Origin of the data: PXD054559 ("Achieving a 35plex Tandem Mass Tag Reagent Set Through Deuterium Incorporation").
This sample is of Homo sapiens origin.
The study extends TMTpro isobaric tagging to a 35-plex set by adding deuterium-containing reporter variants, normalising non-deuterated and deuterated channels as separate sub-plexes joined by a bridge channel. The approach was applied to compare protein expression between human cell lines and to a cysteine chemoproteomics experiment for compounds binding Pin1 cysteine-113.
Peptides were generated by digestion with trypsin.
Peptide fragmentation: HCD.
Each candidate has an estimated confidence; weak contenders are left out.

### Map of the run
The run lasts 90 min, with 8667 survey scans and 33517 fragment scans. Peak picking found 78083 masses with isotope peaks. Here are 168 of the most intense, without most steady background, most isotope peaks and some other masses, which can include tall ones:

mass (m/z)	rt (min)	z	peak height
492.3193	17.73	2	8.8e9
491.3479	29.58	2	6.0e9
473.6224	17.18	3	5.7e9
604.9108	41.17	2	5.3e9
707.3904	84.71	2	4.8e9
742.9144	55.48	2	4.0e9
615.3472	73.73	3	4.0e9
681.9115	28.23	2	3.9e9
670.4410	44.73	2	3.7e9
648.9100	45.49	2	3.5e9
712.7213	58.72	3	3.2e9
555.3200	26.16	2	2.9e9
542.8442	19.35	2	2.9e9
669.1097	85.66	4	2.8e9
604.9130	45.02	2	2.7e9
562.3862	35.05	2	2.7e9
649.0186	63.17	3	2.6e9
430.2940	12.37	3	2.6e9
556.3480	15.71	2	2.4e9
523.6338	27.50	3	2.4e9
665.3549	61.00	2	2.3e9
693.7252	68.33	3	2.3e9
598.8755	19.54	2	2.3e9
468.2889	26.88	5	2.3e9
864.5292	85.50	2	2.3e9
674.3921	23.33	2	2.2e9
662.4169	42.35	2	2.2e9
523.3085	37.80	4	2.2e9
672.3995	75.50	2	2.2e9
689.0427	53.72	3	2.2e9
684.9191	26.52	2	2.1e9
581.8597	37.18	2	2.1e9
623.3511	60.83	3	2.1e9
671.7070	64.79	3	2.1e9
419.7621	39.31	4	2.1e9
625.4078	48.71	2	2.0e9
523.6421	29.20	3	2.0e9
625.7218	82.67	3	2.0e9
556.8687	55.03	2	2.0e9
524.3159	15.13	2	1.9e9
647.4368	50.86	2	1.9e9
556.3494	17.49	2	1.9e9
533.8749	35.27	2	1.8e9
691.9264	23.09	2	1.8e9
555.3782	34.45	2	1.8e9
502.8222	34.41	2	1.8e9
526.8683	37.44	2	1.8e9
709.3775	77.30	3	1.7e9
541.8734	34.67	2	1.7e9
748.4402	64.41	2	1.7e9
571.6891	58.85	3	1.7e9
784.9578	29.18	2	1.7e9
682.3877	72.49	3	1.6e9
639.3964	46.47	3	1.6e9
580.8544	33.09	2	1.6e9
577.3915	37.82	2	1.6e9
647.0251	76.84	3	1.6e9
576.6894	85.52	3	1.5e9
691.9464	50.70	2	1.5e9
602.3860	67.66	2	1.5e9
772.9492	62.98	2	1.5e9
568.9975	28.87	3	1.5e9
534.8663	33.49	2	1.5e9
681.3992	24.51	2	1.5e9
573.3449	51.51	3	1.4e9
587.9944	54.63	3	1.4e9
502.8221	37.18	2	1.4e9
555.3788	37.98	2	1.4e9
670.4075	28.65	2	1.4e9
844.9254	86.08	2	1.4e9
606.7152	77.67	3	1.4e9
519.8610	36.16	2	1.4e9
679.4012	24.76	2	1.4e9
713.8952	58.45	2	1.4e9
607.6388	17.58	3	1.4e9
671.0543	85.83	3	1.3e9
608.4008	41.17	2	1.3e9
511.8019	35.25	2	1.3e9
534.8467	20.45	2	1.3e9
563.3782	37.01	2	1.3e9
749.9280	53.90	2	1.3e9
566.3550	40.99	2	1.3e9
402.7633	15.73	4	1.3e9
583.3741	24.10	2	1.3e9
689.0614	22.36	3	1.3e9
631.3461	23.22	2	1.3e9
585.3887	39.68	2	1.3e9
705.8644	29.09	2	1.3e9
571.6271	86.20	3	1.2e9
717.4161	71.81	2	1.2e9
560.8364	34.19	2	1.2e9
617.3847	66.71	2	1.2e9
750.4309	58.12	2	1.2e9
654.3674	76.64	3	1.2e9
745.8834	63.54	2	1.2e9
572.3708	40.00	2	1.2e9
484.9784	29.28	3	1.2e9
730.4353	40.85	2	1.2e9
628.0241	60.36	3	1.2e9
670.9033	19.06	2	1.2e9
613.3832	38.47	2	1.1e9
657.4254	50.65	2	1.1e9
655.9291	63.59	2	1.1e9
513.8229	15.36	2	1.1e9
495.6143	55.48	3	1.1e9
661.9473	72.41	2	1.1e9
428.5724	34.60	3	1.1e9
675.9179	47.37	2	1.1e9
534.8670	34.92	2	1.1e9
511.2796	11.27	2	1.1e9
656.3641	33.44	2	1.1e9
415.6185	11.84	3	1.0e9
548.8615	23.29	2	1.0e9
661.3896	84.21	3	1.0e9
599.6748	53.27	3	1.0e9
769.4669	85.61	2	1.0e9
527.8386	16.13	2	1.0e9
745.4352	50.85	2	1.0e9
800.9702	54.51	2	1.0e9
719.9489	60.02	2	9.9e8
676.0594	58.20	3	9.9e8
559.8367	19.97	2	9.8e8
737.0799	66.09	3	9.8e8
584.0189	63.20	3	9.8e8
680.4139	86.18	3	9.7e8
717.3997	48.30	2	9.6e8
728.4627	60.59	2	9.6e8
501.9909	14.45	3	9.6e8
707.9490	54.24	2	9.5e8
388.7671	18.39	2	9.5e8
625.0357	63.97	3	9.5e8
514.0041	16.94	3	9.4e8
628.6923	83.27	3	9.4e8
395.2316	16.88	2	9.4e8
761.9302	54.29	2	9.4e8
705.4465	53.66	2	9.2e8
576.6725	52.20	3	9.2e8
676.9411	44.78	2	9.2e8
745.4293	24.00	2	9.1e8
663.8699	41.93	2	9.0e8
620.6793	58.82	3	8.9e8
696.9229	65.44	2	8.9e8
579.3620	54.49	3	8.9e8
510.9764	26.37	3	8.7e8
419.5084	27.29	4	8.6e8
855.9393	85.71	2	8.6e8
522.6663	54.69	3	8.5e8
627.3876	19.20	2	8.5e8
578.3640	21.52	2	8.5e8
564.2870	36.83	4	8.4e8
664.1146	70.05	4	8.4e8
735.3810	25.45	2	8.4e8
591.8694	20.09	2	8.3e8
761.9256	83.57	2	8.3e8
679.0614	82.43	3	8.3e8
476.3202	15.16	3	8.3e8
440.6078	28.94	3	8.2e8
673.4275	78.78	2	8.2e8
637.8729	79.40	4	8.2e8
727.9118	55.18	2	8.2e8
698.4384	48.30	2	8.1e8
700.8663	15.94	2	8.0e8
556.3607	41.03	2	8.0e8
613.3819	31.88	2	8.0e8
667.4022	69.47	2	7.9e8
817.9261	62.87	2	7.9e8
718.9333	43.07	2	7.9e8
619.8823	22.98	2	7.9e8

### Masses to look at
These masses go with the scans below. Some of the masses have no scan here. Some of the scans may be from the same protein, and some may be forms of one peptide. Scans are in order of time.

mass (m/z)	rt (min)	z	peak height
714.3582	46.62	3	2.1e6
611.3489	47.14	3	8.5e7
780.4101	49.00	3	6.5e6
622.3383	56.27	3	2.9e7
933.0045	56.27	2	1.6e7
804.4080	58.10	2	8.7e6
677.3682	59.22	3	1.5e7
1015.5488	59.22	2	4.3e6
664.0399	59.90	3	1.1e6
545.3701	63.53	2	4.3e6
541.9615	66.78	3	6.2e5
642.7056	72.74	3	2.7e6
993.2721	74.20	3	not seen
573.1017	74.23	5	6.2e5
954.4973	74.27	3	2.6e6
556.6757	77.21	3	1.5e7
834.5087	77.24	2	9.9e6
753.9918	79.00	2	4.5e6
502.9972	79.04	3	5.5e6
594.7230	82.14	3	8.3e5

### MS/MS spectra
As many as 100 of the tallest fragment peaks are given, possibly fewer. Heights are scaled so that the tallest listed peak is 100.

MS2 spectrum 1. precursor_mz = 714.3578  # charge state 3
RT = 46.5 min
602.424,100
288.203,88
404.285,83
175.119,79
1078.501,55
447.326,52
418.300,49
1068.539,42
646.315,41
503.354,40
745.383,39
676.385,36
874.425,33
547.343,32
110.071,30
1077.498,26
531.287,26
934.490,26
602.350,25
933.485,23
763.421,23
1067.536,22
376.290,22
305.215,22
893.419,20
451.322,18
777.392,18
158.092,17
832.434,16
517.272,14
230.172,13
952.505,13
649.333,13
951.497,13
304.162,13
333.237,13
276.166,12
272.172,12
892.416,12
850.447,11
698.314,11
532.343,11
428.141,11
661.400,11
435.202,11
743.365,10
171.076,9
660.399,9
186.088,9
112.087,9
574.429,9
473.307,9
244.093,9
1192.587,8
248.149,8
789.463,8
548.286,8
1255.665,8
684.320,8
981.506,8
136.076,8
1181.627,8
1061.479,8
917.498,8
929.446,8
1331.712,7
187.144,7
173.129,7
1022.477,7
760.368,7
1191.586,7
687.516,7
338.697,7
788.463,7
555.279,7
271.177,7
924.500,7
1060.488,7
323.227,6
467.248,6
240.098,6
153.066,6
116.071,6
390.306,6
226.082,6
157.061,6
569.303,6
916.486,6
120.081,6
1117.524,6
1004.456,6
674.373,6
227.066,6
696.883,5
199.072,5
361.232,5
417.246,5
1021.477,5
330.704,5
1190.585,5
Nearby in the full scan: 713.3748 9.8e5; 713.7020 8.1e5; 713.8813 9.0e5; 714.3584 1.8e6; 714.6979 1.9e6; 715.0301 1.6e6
Peak annotations: 175.119 y1 +R, 304.162 y2 +E, 435.202 y3 +M, 548.286 y4 +L, 649.333 y5 +T, 777.392 y6 +Q, 892.416 y7 +D, 1077.498 y9 +GQ, 1190.585 y10 +I, 646.315 y11^2+ +T, 418.300 b1 +[TMTpro]-L, 547.343 b2 +E, 676.385 b3 +E, 763.421 b4 +S, 850.447 b5 +S, 951.497 b6 +T, 158.092 y1-NH3, 760.368 y6-NH3, 832.434 b5-H2O, 933.485 b6-H2O, 390.306 a1, 112.087 imm R-NH3, 305.215 whole tag, 934.490 b6-H2O M+1, 952.505 b6 M+1, 1191.586 y10 M+1, 1192.587 y10 M+2
Proposed peptide: [TMTpro]-LEESSTIGQDQTLMER (90%)
From: SRSF protein kinase 1 (SRPK1, Q96SB4)

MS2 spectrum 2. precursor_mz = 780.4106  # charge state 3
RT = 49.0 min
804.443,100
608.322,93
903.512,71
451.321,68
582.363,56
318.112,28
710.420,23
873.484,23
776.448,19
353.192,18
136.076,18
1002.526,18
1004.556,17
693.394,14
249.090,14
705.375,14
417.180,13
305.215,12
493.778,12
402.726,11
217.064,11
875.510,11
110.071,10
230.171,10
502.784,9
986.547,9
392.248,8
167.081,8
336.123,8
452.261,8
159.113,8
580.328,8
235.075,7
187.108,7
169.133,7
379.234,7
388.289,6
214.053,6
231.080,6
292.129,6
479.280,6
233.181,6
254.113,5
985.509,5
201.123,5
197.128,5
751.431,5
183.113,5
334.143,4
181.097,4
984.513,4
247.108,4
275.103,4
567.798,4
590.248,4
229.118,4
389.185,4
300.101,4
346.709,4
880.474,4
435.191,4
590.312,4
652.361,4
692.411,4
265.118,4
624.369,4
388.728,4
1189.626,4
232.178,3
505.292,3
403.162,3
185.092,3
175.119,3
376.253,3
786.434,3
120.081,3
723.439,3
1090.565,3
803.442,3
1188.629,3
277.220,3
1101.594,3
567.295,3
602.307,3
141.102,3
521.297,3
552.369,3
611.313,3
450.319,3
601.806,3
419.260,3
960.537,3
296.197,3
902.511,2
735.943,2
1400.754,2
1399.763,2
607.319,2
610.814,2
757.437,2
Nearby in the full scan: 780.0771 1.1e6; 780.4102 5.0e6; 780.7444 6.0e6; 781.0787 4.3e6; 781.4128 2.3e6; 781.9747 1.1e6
Peak annotations: 451.321 y1 +K[TMTpro], 582.363 y2 +M, 710.420 y3 +Q, 873.484 y4 +Y, 1002.526 y5 +E, 1101.594 y6 +V, 1188.629 y7 +S, 392.248 b1 +[TMTpro]-S, 479.280 b2 +S, 608.322 b3 +E, 705.375 b4 +P, 804.443 b5 +V, 903.512 b6 +V, 1004.556 b7 +T, 692.411 y3-H2O, 693.394 y3-NH3, 984.513 y5-H2O, 985.509 y5-NH3, 590.312 b3-H2O, 786.434 b5-H2O, 986.547 b7-H2O, 580.328 a3, 776.448 a5, 159.113 int. SV-CO, 169.133 int. PV-CO, 183.113 int. VT-H2O, 187.108 int. SV, 197.128 int. PV, 201.123 int. VT, 217.064 int. M[Oxidation]S-H2O, 229.118 int. VE, 231.080 int. TM[Oxidation]-H2O, 235.075 int. M[Oxidation]S, 249.090 int. TM[Oxidation], 292.129 int. YQ, 296.197 int. PVV, 318.112 int. TM[Oxidation]S-H2O, 334.143 int. M[Oxidation]SV, 336.123 int. TM[Oxidation]S, 435.191 int. VTM[Oxidation]S, 136.076 imm Y, 305.215 whole tag, 1189.626 y7 M+1
Proposed peptide: [TMTpro]-SSEPVVTM[Oxidation]SVEYQMK[TMTpro] (99%)
From: Protein SON (SON, P18583)

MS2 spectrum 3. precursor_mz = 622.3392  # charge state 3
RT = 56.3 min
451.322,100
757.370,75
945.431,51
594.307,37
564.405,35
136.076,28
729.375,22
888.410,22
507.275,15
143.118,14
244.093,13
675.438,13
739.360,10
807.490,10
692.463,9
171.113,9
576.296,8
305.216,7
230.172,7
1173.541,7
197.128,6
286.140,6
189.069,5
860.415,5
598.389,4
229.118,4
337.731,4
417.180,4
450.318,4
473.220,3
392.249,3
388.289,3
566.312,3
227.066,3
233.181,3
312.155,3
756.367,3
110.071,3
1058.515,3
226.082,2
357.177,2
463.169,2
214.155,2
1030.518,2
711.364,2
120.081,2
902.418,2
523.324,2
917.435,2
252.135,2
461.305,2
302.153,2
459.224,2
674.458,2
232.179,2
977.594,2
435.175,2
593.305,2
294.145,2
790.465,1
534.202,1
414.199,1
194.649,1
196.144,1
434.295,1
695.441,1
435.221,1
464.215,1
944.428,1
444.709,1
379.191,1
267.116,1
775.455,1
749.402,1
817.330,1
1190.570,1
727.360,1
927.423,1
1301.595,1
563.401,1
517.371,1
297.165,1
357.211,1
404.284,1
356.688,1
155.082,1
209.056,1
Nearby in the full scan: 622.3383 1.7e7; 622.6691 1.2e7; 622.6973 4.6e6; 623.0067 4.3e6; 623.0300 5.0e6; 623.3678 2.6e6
Peak annotations: 451.322 y1 +K[TMTpro], 564.405 y2 +I, 692.463 y3 +Q, 807.490 y4 +D, 977.594 y6 +GL, 392.249 b1 +[TMTpro]-S, 507.275 b2 +D, 594.307 b3 +S, 757.370 b4 +Y, 888.410 b5 +M, 945.431 b6 +G, 1058.515 b7 +L, 1173.541 b8 +D, 1301.595 b9 +Q, 434.295 y1-NH3, 674.458 y3-H2O, 675.438 y3-NH3, 790.465 y4-NH3, 576.296 b3-H2O, 739.360 b4-H2O, 927.423 b6-H2O, 566.312 a3, 729.375 a4, 860.415 a5, 917.435 a6, 1030.518 a7, 143.118 int. GL-CO, 171.113 int. GL, 189.069 int. MG, 229.118 int. LD, 244.093 int. DQ, 286.140 int. GLD, 302.153 int. MGL, 357.177 int. LDQ, 414.199 int. GLDQ, 417.180 int. MGLD, 136.076 imm Y, 305.216 whole tag
Proposed peptide: [TMTpro]-SDSYMGLDQIK[TMTpro] (99%)
From: Translocation protein SEC63 homolog (SEC63, Q9UGP8)

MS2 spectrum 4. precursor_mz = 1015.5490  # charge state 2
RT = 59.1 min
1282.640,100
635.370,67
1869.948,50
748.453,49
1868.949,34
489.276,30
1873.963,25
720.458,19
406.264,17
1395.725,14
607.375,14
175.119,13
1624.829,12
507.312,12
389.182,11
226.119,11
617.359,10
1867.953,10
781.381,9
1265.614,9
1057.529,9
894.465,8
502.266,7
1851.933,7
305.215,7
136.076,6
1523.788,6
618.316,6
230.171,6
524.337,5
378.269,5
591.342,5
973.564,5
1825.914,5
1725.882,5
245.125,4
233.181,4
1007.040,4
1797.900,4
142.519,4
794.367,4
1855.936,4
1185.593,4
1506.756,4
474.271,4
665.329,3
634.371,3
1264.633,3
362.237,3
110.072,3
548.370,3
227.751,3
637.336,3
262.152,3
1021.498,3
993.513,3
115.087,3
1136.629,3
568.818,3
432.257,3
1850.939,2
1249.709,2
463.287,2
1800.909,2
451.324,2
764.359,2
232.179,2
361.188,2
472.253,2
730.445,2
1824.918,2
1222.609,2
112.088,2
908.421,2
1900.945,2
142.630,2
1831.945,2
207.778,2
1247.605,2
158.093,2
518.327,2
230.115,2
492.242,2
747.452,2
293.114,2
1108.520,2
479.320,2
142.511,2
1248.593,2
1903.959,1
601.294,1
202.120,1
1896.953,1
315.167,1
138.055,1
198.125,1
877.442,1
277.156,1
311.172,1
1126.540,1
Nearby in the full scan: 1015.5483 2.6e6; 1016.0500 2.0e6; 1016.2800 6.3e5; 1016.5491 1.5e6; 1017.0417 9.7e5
Peak annotations: 175.119 y1 +R, 262.152 y2 +S, 432.257 y4 +GI, 489.276 y5 +G, 618.316 y6 +E, 781.381 y7 +Y, 894.465 y8 +L, 1057.529 y9 +Y, 1185.593 y10 +Q, 1282.640 y11 +P, 1395.725 y12 +I, 1523.788 y13 +Q, 1624.829 y14 +T, 406.264 b1 +[TMTpro]-T, 507.312 b2 +T, 635.370 b3 +Q, 748.453 b4 +I, 973.564 b6 +PQ, 1136.629 b7 +Y, 1249.709 b8 +L, 158.093 y1-NH3, 245.125 y2-NH3, 472.253 y5-NH3, 601.294 y6-NH3, 764.359 y7-NH3, 877.442 y8-NH3, 1264.633 y11-H2O, 1265.614 y11-NH3, 1506.756 y13-NH3, 617.359 b3-H2O, 730.445 b4-H2O, 378.269 a1, 479.320 a2, 607.375 a3, 720.458 a4, 1007.040 precursor-NH3^2+, 198.125 int. PQ-CO, 202.120 int. TQ-CO, 226.119 int. PQ, 230.115 int. TQ, 277.156 int. YL, 293.114 int. YE, 315.167 int. GGIS, 389.182 int. PQY, 502.266 int. IPQY, 665.329 int. PQYLY, 794.367 int. PQYLYE, 112.088 imm R-NH3, 136.076 imm Y, 305.215 whole tag
Proposed peptide: [TMTpro]-TTQIPQYLYEGGISR (99%)
From: ATP-dependent RNA helicase DHX33 (DHX33, Q9H6R0)

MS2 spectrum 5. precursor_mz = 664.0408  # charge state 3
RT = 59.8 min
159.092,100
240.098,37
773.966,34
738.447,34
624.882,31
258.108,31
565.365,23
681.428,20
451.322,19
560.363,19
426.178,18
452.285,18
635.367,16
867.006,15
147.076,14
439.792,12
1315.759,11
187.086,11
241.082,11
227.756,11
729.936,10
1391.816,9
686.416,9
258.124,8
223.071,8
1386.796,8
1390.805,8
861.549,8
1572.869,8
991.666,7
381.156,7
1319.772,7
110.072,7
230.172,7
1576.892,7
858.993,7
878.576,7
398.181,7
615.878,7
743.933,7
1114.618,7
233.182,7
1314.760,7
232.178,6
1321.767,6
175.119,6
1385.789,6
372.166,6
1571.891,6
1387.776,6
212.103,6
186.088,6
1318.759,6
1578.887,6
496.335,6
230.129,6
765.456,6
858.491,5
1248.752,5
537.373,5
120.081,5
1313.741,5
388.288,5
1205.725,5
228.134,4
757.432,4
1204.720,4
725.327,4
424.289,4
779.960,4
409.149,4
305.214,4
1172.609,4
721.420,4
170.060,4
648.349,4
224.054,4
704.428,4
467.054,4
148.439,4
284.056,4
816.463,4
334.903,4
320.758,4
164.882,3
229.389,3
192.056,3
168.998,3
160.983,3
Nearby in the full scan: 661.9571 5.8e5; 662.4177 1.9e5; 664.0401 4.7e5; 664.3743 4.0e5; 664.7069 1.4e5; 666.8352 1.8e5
Peak annotations: nothing assigned
Proposed peptide: unidentified

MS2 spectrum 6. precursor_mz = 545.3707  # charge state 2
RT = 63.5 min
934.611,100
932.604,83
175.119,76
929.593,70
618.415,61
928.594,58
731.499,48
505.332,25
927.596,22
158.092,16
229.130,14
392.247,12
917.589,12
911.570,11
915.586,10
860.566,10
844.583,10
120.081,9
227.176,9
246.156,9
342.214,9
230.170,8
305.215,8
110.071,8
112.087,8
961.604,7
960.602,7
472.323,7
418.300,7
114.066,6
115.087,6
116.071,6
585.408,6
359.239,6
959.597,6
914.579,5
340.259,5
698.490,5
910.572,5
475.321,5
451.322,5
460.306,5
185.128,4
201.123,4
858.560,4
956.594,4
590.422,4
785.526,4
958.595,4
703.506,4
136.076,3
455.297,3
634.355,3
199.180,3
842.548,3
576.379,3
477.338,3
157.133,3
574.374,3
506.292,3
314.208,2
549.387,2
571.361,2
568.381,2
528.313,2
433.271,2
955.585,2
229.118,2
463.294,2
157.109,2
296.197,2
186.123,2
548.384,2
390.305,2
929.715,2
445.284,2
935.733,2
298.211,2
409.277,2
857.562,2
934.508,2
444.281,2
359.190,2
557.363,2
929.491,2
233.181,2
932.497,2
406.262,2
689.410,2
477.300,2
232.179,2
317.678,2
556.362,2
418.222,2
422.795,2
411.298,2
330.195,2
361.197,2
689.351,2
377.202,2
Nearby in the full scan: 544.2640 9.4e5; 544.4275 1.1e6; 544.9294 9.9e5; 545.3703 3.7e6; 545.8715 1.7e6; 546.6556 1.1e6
Peak annotations: 175.119 y1 +R, 246.156 y2 +A, 359.239 y3 +L, 472.323 y4 +L, 585.408 y5 +L, 698.490 y6 +L, 392.247 b1 +[TMTpro]-S, 505.332 b2 +L, 618.415 b3 +L, 731.499 b4 +L, 844.583 b5 +L, 157.109 y1-H2O, 158.092 y1-NH3, 229.130 y2-NH3, 342.214 y3-NH3, 455.297 y4-NH3, 568.381 y5-NH3, 477.338 a2, 590.422 a3, 703.506 a4, 298.211 int. LLA, 340.259 int. LLL, 411.298 int. LLLA, 112.087 imm R-NH3, 305.215 whole tag
Proposed peptide: [TMTpro]-SLLLLAR (99%)
From: Carboxypeptidase N subunit 2 (CPN2, P22792) (or a close relative)

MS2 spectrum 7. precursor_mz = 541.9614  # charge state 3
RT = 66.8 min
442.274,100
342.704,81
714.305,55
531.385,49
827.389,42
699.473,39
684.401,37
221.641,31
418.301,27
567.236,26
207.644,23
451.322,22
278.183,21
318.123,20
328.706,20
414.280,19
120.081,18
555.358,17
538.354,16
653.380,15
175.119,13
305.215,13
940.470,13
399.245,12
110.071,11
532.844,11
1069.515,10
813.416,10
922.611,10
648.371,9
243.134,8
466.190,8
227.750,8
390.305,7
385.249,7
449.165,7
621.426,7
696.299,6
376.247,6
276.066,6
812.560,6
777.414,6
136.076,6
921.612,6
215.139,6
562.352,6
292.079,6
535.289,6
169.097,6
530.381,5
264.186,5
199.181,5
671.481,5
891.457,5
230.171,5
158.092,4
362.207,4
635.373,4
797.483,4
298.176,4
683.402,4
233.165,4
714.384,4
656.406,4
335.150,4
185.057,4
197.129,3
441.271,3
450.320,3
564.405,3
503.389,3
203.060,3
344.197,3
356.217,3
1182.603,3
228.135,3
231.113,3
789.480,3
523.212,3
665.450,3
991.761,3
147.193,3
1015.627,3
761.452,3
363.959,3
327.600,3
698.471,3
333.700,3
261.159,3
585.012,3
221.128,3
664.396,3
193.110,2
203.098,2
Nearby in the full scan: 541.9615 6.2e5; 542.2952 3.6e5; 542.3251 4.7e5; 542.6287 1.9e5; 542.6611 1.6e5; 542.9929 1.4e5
Peak annotations: 175.119 y1 +R, 335.150 y2 +C[Carbamidomethyl], 466.190 y3 +M, 567.236 y4 +T, 714.305 y5 +F, 827.389 y6 +L, 940.470 y7 +I, 1069.515 y8 +E, 1182.603 y9 +L, 442.274 b1 +[TMTpro]-H, 221.641 b1^2+, 555.358 b2 +L, 278.183 b2^2+, 684.401 b3 +E, 342.704 b3^2+, 797.483 b4 +I, 399.245 b4^2+, 158.092 y1-NH3, 318.123 y2-NH3, 449.165 y3-NH3, 696.299 y5-H2O, 333.700 b3-H2O^2+, 414.280 a1, 656.406 a3, 215.139 int. LE-CO, 233.165 int. LF-CO, 243.134 int. LE, 261.159 int. LF, 292.079 int. MC[Carbamidomethyl], 344.197 int. LFT-H2O, 356.217 int. LEI, 362.207 int. LFT, 110.071 imm H, 120.081 imm F, 305.215 whole tag
Proposed peptide: [TMTpro]-HLEILFTMC[Carbamidomethyl]R (99%)
From: Importin-8 (IPO8, O15397)

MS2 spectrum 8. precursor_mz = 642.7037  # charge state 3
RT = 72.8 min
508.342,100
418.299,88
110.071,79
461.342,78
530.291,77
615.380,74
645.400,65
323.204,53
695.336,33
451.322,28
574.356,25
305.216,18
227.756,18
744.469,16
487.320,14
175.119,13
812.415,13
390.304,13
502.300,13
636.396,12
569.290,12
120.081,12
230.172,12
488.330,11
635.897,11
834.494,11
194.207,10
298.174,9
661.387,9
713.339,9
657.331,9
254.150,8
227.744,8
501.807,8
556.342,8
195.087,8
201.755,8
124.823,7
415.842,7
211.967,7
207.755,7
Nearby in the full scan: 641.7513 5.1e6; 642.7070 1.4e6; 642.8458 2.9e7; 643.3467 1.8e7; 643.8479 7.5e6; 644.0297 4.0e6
Peak annotations: 451.322 y1 +K[TMTpro], 508.342 y2 +G, 645.400 y3 +H, 323.204 y3^2+, 744.469 y4 +V, 635.897 y10^2+, 418.299 b1 +[TMTpro]-L, 569.290 b2 +C[Trioxidation], 812.415 b5 +SGV, 695.336 b4-H2O, 390.304 a1, 195.087 int. HG, 110.071 imm H, 305.216 whole tag, 636.396 y10^2+ M+1
Proposed peptide: [TMTpro]-LC[Trioxidation]SGVLGTVVHGK[TMTpro] (90%)
From: Mitochondrial carrier homolog 2 (MTCH2, Q9Y6C9)

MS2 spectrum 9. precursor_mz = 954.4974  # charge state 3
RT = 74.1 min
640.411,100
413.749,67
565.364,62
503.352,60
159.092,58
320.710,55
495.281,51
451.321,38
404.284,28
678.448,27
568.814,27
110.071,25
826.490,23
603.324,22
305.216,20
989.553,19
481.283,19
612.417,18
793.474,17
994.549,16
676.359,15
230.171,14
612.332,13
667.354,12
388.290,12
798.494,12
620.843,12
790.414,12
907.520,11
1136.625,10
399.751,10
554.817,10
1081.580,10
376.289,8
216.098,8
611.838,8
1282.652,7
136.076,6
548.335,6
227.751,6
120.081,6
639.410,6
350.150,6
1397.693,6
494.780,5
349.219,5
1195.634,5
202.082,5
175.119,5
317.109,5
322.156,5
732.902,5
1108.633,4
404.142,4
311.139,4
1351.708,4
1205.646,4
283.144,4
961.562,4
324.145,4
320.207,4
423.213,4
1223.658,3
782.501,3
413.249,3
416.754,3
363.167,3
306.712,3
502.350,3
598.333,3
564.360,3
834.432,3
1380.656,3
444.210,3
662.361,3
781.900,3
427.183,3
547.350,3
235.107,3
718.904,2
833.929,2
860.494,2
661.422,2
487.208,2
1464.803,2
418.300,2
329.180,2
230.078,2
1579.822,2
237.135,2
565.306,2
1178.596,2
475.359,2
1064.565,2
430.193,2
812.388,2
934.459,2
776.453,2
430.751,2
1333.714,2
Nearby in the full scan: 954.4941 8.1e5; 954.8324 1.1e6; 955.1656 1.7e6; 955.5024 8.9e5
Peak annotations: 451.321 y1 +K[TMTpro], 565.364 y2 +N, 678.448 y3 +I, 793.474 y4 +D, 907.520 y5 +N, 994.549 y6 +S, 1081.580 y7 +S, 1195.634 y8 +N, 1282.652 y9 +S, 1397.693 y10 +D, 404.284 b1 +[TMTpro]-V, 503.352 b2 +V, 640.411 b3 +H, 320.710 b3^2+, 826.490 b4 +W, 413.749 b4^2+, 989.553 b5 +Y, 495.281 b5^2+, 1136.625 b6 +F, 568.814 b6^2+, 1223.658 b7 +S, 612.332 b7^2+, 1351.708 b8 +Q, 676.359 b8^2+, 1464.803 b9 +L, 732.902 b9^2+, 1579.822 b10 +D, 790.414 b10^2+, 833.929 b11^2+ +S, 934.459 b13^2+ +NS, 547.350 y2-H2O, 548.335 y2-NH3, 661.422 y3-NH3, 776.453 y4-NH3, 1064.565 y7-NH3, 1178.596 y8-NH3, 1380.656 y10-NH3, 1205.646 b7-H2O, 603.324 b7-H2O^2+, 1333.714 b8-H2O, 667.354 b8-H2O^2+, 781.900 b10-NH3^2+, 376.289 a1, 475.359 a2, 612.417 a3, 798.494 a4, 961.562 a5, 1108.633 a6, 202.082 int. SN, 216.098 int. SQ, 230.078 int. ND, 235.107 int. FS, 237.135 int. VH, 283.144 int. YF-CO, 311.139 int. YF, 317.109 int. DSN, 322.156 int. WY-CO, 324.145 int. HW, 329.180 int. SQL, 350.150 int. WY, 363.167 int. FSQ, 404.142 int. DSNS, 423.213 int. VHW, 430.193 int. LDSN, 444.210 int. SQLD, 487.208 int. HWY, 110.071 imm H, 120.081 imm F, 136.076 imm Y, 159.092 imm W, 305.216 whole tag, 834.432 b11^2+ M+1
Proposed peptide: [TMTpro]-VVHWYFSQLDSNSSNDINK[TMTpro] (99%)
From: SPARC-related modular calcium-binding protein 1 (SMOC1, Q9H4F8)

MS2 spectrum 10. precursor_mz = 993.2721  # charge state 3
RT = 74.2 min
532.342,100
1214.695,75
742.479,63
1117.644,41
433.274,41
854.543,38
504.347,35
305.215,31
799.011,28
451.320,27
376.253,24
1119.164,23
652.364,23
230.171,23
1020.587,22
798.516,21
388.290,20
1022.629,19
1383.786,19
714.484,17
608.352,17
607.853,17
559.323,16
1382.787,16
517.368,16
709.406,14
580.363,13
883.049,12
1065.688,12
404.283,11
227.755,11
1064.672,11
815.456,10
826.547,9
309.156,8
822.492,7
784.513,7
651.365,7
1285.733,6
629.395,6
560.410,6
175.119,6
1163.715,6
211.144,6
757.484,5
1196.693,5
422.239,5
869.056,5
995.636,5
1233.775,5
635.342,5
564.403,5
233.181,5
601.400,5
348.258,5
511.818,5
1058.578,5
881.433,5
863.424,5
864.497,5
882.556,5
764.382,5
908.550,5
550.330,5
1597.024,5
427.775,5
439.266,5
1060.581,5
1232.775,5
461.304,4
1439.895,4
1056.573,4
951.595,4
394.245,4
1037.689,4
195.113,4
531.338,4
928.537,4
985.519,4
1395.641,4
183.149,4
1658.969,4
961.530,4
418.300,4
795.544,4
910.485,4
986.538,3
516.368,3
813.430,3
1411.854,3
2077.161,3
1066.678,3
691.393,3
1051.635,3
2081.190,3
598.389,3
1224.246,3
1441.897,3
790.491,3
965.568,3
Peak annotations: 451.320 y1 +K[TMTpro], 580.363 y2 +E, 709.406 y3 +E, 822.492 y4 +I, 1020.587 y6 +PT, 1117.644 y7 +P, 559.323 y7^2+, 1214.695 y8 +P, 607.853 y8^2+, 1285.733 y9 +A, 1382.787 y10 +P, 376.253 b1 +[TMTpro]-A, 433.274 b2 +G, 532.342 b3 +V, 629.395 b4 +P, 742.479 b5 +L, 1163.715 b9, 798.516 b10^2+ +K[TMTpro], 882.556 b12^2+ +PA, 691.393 y3-H2O, 1196.693 y8-H2O, 348.258 a1, 504.347 a3, 601.400 a4, 714.484 a5, 183.149 int. PL-CO, 195.113 int. PP, 211.144 int. PL, 309.156 int. PPN, 422.239 int. LPPN, 635.342 int. PPPTIE, 854.543 int. PPNLK[TMTpro], 951.595 int. PPNLK[TMTpro]P, 305.215 whole tag, 608.352 y8^2+ M+1, 799.011 b10^2+ M+1, 1383.786 y10 M+1
Proposed peptide: [TMTpro]-AGVPLPPNLK[TMTpro]PAPPPTIEEK[TMTpro] (99%)
From: Protein SON (SON, P18583)

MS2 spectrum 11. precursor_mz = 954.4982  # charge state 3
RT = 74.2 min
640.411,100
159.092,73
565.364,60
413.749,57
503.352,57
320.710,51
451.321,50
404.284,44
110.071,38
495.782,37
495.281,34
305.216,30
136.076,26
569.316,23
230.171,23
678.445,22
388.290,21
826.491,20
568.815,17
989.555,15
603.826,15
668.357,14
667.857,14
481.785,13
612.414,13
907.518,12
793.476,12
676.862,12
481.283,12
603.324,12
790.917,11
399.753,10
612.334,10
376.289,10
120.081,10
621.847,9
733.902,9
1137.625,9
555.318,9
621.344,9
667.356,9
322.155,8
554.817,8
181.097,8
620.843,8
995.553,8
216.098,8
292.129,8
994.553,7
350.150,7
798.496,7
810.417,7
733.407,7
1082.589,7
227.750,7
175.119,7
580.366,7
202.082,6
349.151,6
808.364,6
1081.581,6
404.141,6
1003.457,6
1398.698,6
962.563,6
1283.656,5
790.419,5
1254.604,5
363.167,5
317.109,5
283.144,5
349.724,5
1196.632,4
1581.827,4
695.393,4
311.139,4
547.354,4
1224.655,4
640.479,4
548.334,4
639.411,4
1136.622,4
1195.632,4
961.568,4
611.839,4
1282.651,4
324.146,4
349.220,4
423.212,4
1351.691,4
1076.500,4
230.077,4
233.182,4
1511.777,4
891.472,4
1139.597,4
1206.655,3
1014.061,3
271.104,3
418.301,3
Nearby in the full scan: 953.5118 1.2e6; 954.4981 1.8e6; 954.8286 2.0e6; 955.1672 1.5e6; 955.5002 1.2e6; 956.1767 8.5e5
Same precursor as scan 9 and at about the same time. Recurring here: that scan's y2, y3, y4, y5, y6, y7, y8 and y9.
Peak annotations: 451.321 y1 +K[TMTpro], 565.364 y2 +N, 678.445 y3 +I, 793.476 y4 +D, 907.518 y5 +N, 994.553 y6 +S, 1081.581 y7 +S, 1195.632 y8 +N, 1282.651 y9 +S, 404.284 b1 +[TMTpro]-V, 503.352 b2 +V, 640.411 b3 +H, 320.710 b3^2+, 826.491 b4 +W, 413.749 b4^2+, 989.555 b5 +Y, 495.281 b5^2+, 1136.622 b6 +F, 568.815 b6^2+, 612.334 b7^2+ +S, 790.419 b10^2+ +QLD, 547.354 y2-H2O, 548.334 y2-NH3, 603.324 b7-H2O^2+, 667.356 b8-H2O^2+, 376.289 a1, 612.414 a3, 798.496 a4, 202.082 int. SN, 216.098 int. SQ, 230.077 int. ND, 283.144 int. YF-CO, 311.139 int. YF, 317.109 int. DSN, 322.155 int. WY-CO, 324.146 int. HW, 350.150 int. WY, 363.167 int. FSQ, 404.141 int. DSNS, 423.212 int. VHW, 110.071 imm H, 120.081 imm F, 136.076 imm Y, 159.092 imm W, 305.216 whole tag, 495.782 b5^2+ M+1, 603.826 b7-H2O^2+ M+1, 667.857 b8-H2O^2+ M+1, 668.357 b8-H2O^2+ M+2, 995.553 y6 M+1, 1082.589 y7 M+1, 1196.632 y8 M+1, 1283.656 y9 M+1
Proposed peptide: [TMTpro]-VVHWYFSQLDSNSSNDINK[TMTpro] (99%)
From: SPARC-related modular calcium-binding protein 1 (SMOC1, Q9H4F8)

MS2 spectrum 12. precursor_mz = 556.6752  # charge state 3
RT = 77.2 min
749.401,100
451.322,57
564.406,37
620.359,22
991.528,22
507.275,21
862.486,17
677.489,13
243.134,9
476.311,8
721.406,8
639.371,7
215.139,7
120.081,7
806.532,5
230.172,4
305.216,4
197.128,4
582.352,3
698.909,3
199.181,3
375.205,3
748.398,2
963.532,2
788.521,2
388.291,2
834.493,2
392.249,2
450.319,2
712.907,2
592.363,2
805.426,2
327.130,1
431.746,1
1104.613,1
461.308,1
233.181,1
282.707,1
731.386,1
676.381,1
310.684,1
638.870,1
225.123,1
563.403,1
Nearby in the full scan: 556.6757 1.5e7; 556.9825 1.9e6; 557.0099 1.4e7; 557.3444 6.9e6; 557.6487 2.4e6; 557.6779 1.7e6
Peak annotations: 451.322 y1 +K[TMTpro], 564.406 y2 +L, 282.707 y2^2+, 677.489 y3 +L, 806.532 y4 +E, 392.249 b1 +[TMTpro]-S, 507.275 b2 +D, 620.359 b3 +L, 749.401 b4 +E, 862.486 b5 +I, 991.528 b6 +E, 1104.613 b7 +L, 788.521 y4-H2O, 731.386 b4-H2O, 592.363 a3, 721.406 a4, 834.493 a5, 963.532 a6, 215.139 int. LE-CO, 225.123 int. LE-H2O, 243.134 int. LE, 305.216 whole tag
Proposed peptide: [TMTpro]-SDLEIELLK[TMTpro] (99%)
From: Protein FAM107B (FAM107B, Q9H098)

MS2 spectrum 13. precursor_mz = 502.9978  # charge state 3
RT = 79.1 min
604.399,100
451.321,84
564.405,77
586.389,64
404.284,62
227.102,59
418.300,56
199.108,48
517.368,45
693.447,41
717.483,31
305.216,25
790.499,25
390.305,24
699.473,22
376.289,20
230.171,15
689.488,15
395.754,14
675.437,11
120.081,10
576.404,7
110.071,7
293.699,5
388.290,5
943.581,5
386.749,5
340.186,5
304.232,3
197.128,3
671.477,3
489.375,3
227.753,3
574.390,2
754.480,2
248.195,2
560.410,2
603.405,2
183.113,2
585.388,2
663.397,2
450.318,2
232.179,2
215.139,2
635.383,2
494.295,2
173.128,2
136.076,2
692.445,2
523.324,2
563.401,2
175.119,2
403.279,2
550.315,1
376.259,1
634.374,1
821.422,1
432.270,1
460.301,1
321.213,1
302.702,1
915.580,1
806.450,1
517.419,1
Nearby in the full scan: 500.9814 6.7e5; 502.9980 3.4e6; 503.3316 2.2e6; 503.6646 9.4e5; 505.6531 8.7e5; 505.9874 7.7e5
Peak annotations: 451.321 y1 +K[TMTpro], 564.405 y2 +L, 693.447 y3 +E, 790.499 y4 +P, 395.754 y4^2+, 404.284 b1 +[TMTpro]-V, 517.368 b2 +I, 604.399 b3 +S, 717.483 b4 +L, 943.581 b6 +PE, 675.437 y3-H2O, 386.749 y4-H2O^2+, 586.389 b3-H2O, 699.473 b4-H2O, 376.289 a1, 489.375 a2, 576.404 a3, 689.488 a4, 915.580 a6, 199.108 int. PE-CO, 227.102 int. PE, 340.186 int. LPE, 305.216 whole tag
Proposed peptide: [TMTpro]-VISLPELK[TMTpro] (99%)
From: SPARC-related modular calcium-binding protein 1 (SMOC1, Q9H4F8)

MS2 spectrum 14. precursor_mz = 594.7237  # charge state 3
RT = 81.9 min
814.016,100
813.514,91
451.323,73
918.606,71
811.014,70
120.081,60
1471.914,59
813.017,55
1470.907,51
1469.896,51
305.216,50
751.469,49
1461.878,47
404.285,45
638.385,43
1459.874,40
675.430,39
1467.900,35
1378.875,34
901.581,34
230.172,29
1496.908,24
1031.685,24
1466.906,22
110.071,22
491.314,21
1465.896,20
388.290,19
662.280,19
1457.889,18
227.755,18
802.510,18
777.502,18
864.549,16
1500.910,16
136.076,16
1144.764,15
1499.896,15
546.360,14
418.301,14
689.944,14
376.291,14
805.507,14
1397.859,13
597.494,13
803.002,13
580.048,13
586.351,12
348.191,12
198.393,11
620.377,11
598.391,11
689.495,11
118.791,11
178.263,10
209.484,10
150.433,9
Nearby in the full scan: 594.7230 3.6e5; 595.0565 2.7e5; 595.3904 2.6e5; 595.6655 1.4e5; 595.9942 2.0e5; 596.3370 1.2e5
Peak annotations: 451.323 y1 +K[TMTpro], 918.606 y5, 1031.685 y6 +L, 1144.764 y7 +L, 1378.875 y9 +SF, 689.944 y9^2+, 404.285 b1 +[TMTpro]-V, 491.314 b2 +S, 638.385 b3 +F, 751.469 b4 +L, 864.549 b5 +L, 901.581 y5-NH3, 620.377 b3-H2O, 376.291 a1, 348.191 int. SFL, 120.081 imm F, 305.216 whole tag
Proposed peptide: [TMTpro]-VSFLLPTLRK[TMTpro] (99%)
From: Leucine-rich repeat and WD repeat-containing protein 1 (LRWD1, Q9UFC0)

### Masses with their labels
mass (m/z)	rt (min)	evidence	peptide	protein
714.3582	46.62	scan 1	[TMTpro]-LEESSTIGQDQTLMER	SRPK1
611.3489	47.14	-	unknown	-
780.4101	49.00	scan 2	[TMTpro]-SSEPVVTM[Oxidation]SVEYQMK[TMTpro]	SON
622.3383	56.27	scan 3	[TMTpro]-SDSYMGLDQIK[TMTpro]	SEC63
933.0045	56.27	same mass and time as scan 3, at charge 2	[TMTpro]-SDSYMGLDQIK[TMTpro]	SEC63
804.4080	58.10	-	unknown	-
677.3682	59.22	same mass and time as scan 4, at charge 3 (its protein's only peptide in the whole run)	[TMTpro]-TTQIPQYLYEGGISR	DHX33 (rests on one peptide)
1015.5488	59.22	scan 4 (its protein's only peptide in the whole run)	[TMTpro]-TTQIPQYLYEGGISR	DHX33 (rests on one peptide)
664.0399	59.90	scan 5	unknown	-
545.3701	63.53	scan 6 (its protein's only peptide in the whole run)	[TMTpro]-SLLLLAR	CPN2 (or a close relative) (rests on one peptide)
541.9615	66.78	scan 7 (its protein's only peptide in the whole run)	[TMTpro]-HLEILFTMC[Carbamidomethyl]R	IPO8 (rests on one peptide)
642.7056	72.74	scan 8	[TMTpro]-LC[Trioxidation]SGVLGTVVHGK[TMTpro]	MTCH2
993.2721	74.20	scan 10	[TMTpro]-AGVPLPPNLK[TMTpro]PAPPPTIEEK[TMTpro]	SON
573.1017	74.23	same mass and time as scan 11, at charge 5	[TMTpro]-VVHWYFSQLDSNSSNDINK[TMTpro]	SMOC1
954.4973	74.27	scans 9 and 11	[TMTpro]-VVHWYFSQLDSNSSNDINK[TMTpro]	SMOC1
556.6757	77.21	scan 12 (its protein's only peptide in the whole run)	[TMTpro]-SDLEIELLK[TMTpro]	FAM107B (rests on one peptide)
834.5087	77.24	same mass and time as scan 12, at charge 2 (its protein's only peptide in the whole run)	[TMTpro]-SDLEIELLK[TMTpro]	FAM107B (rests on one peptide)
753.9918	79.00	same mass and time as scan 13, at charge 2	[TMTpro]-VISLPELK[TMTpro]	SMOC1
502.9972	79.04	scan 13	[TMTpro]-VISLPELK[TMTpro]	SMOC1
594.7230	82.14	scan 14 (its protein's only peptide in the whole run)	[TMTpro]-VSFLLPTLRK[TMTpro]	LRWD1 (rests on one peptide)

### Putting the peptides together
- Scans 2 and 10: 2 peptides of Protein SON (SON, P18583). These scans cover residues 259-273 and 2073-2092 of its 2426 residues.
- Scans 9, 11 and 13: 2 peptides of SPARC-related modular calcium-binding protein 1 (SMOC1, Q9H4F8). These scans cover residues 363-381 and 415-422 of its 434 residues.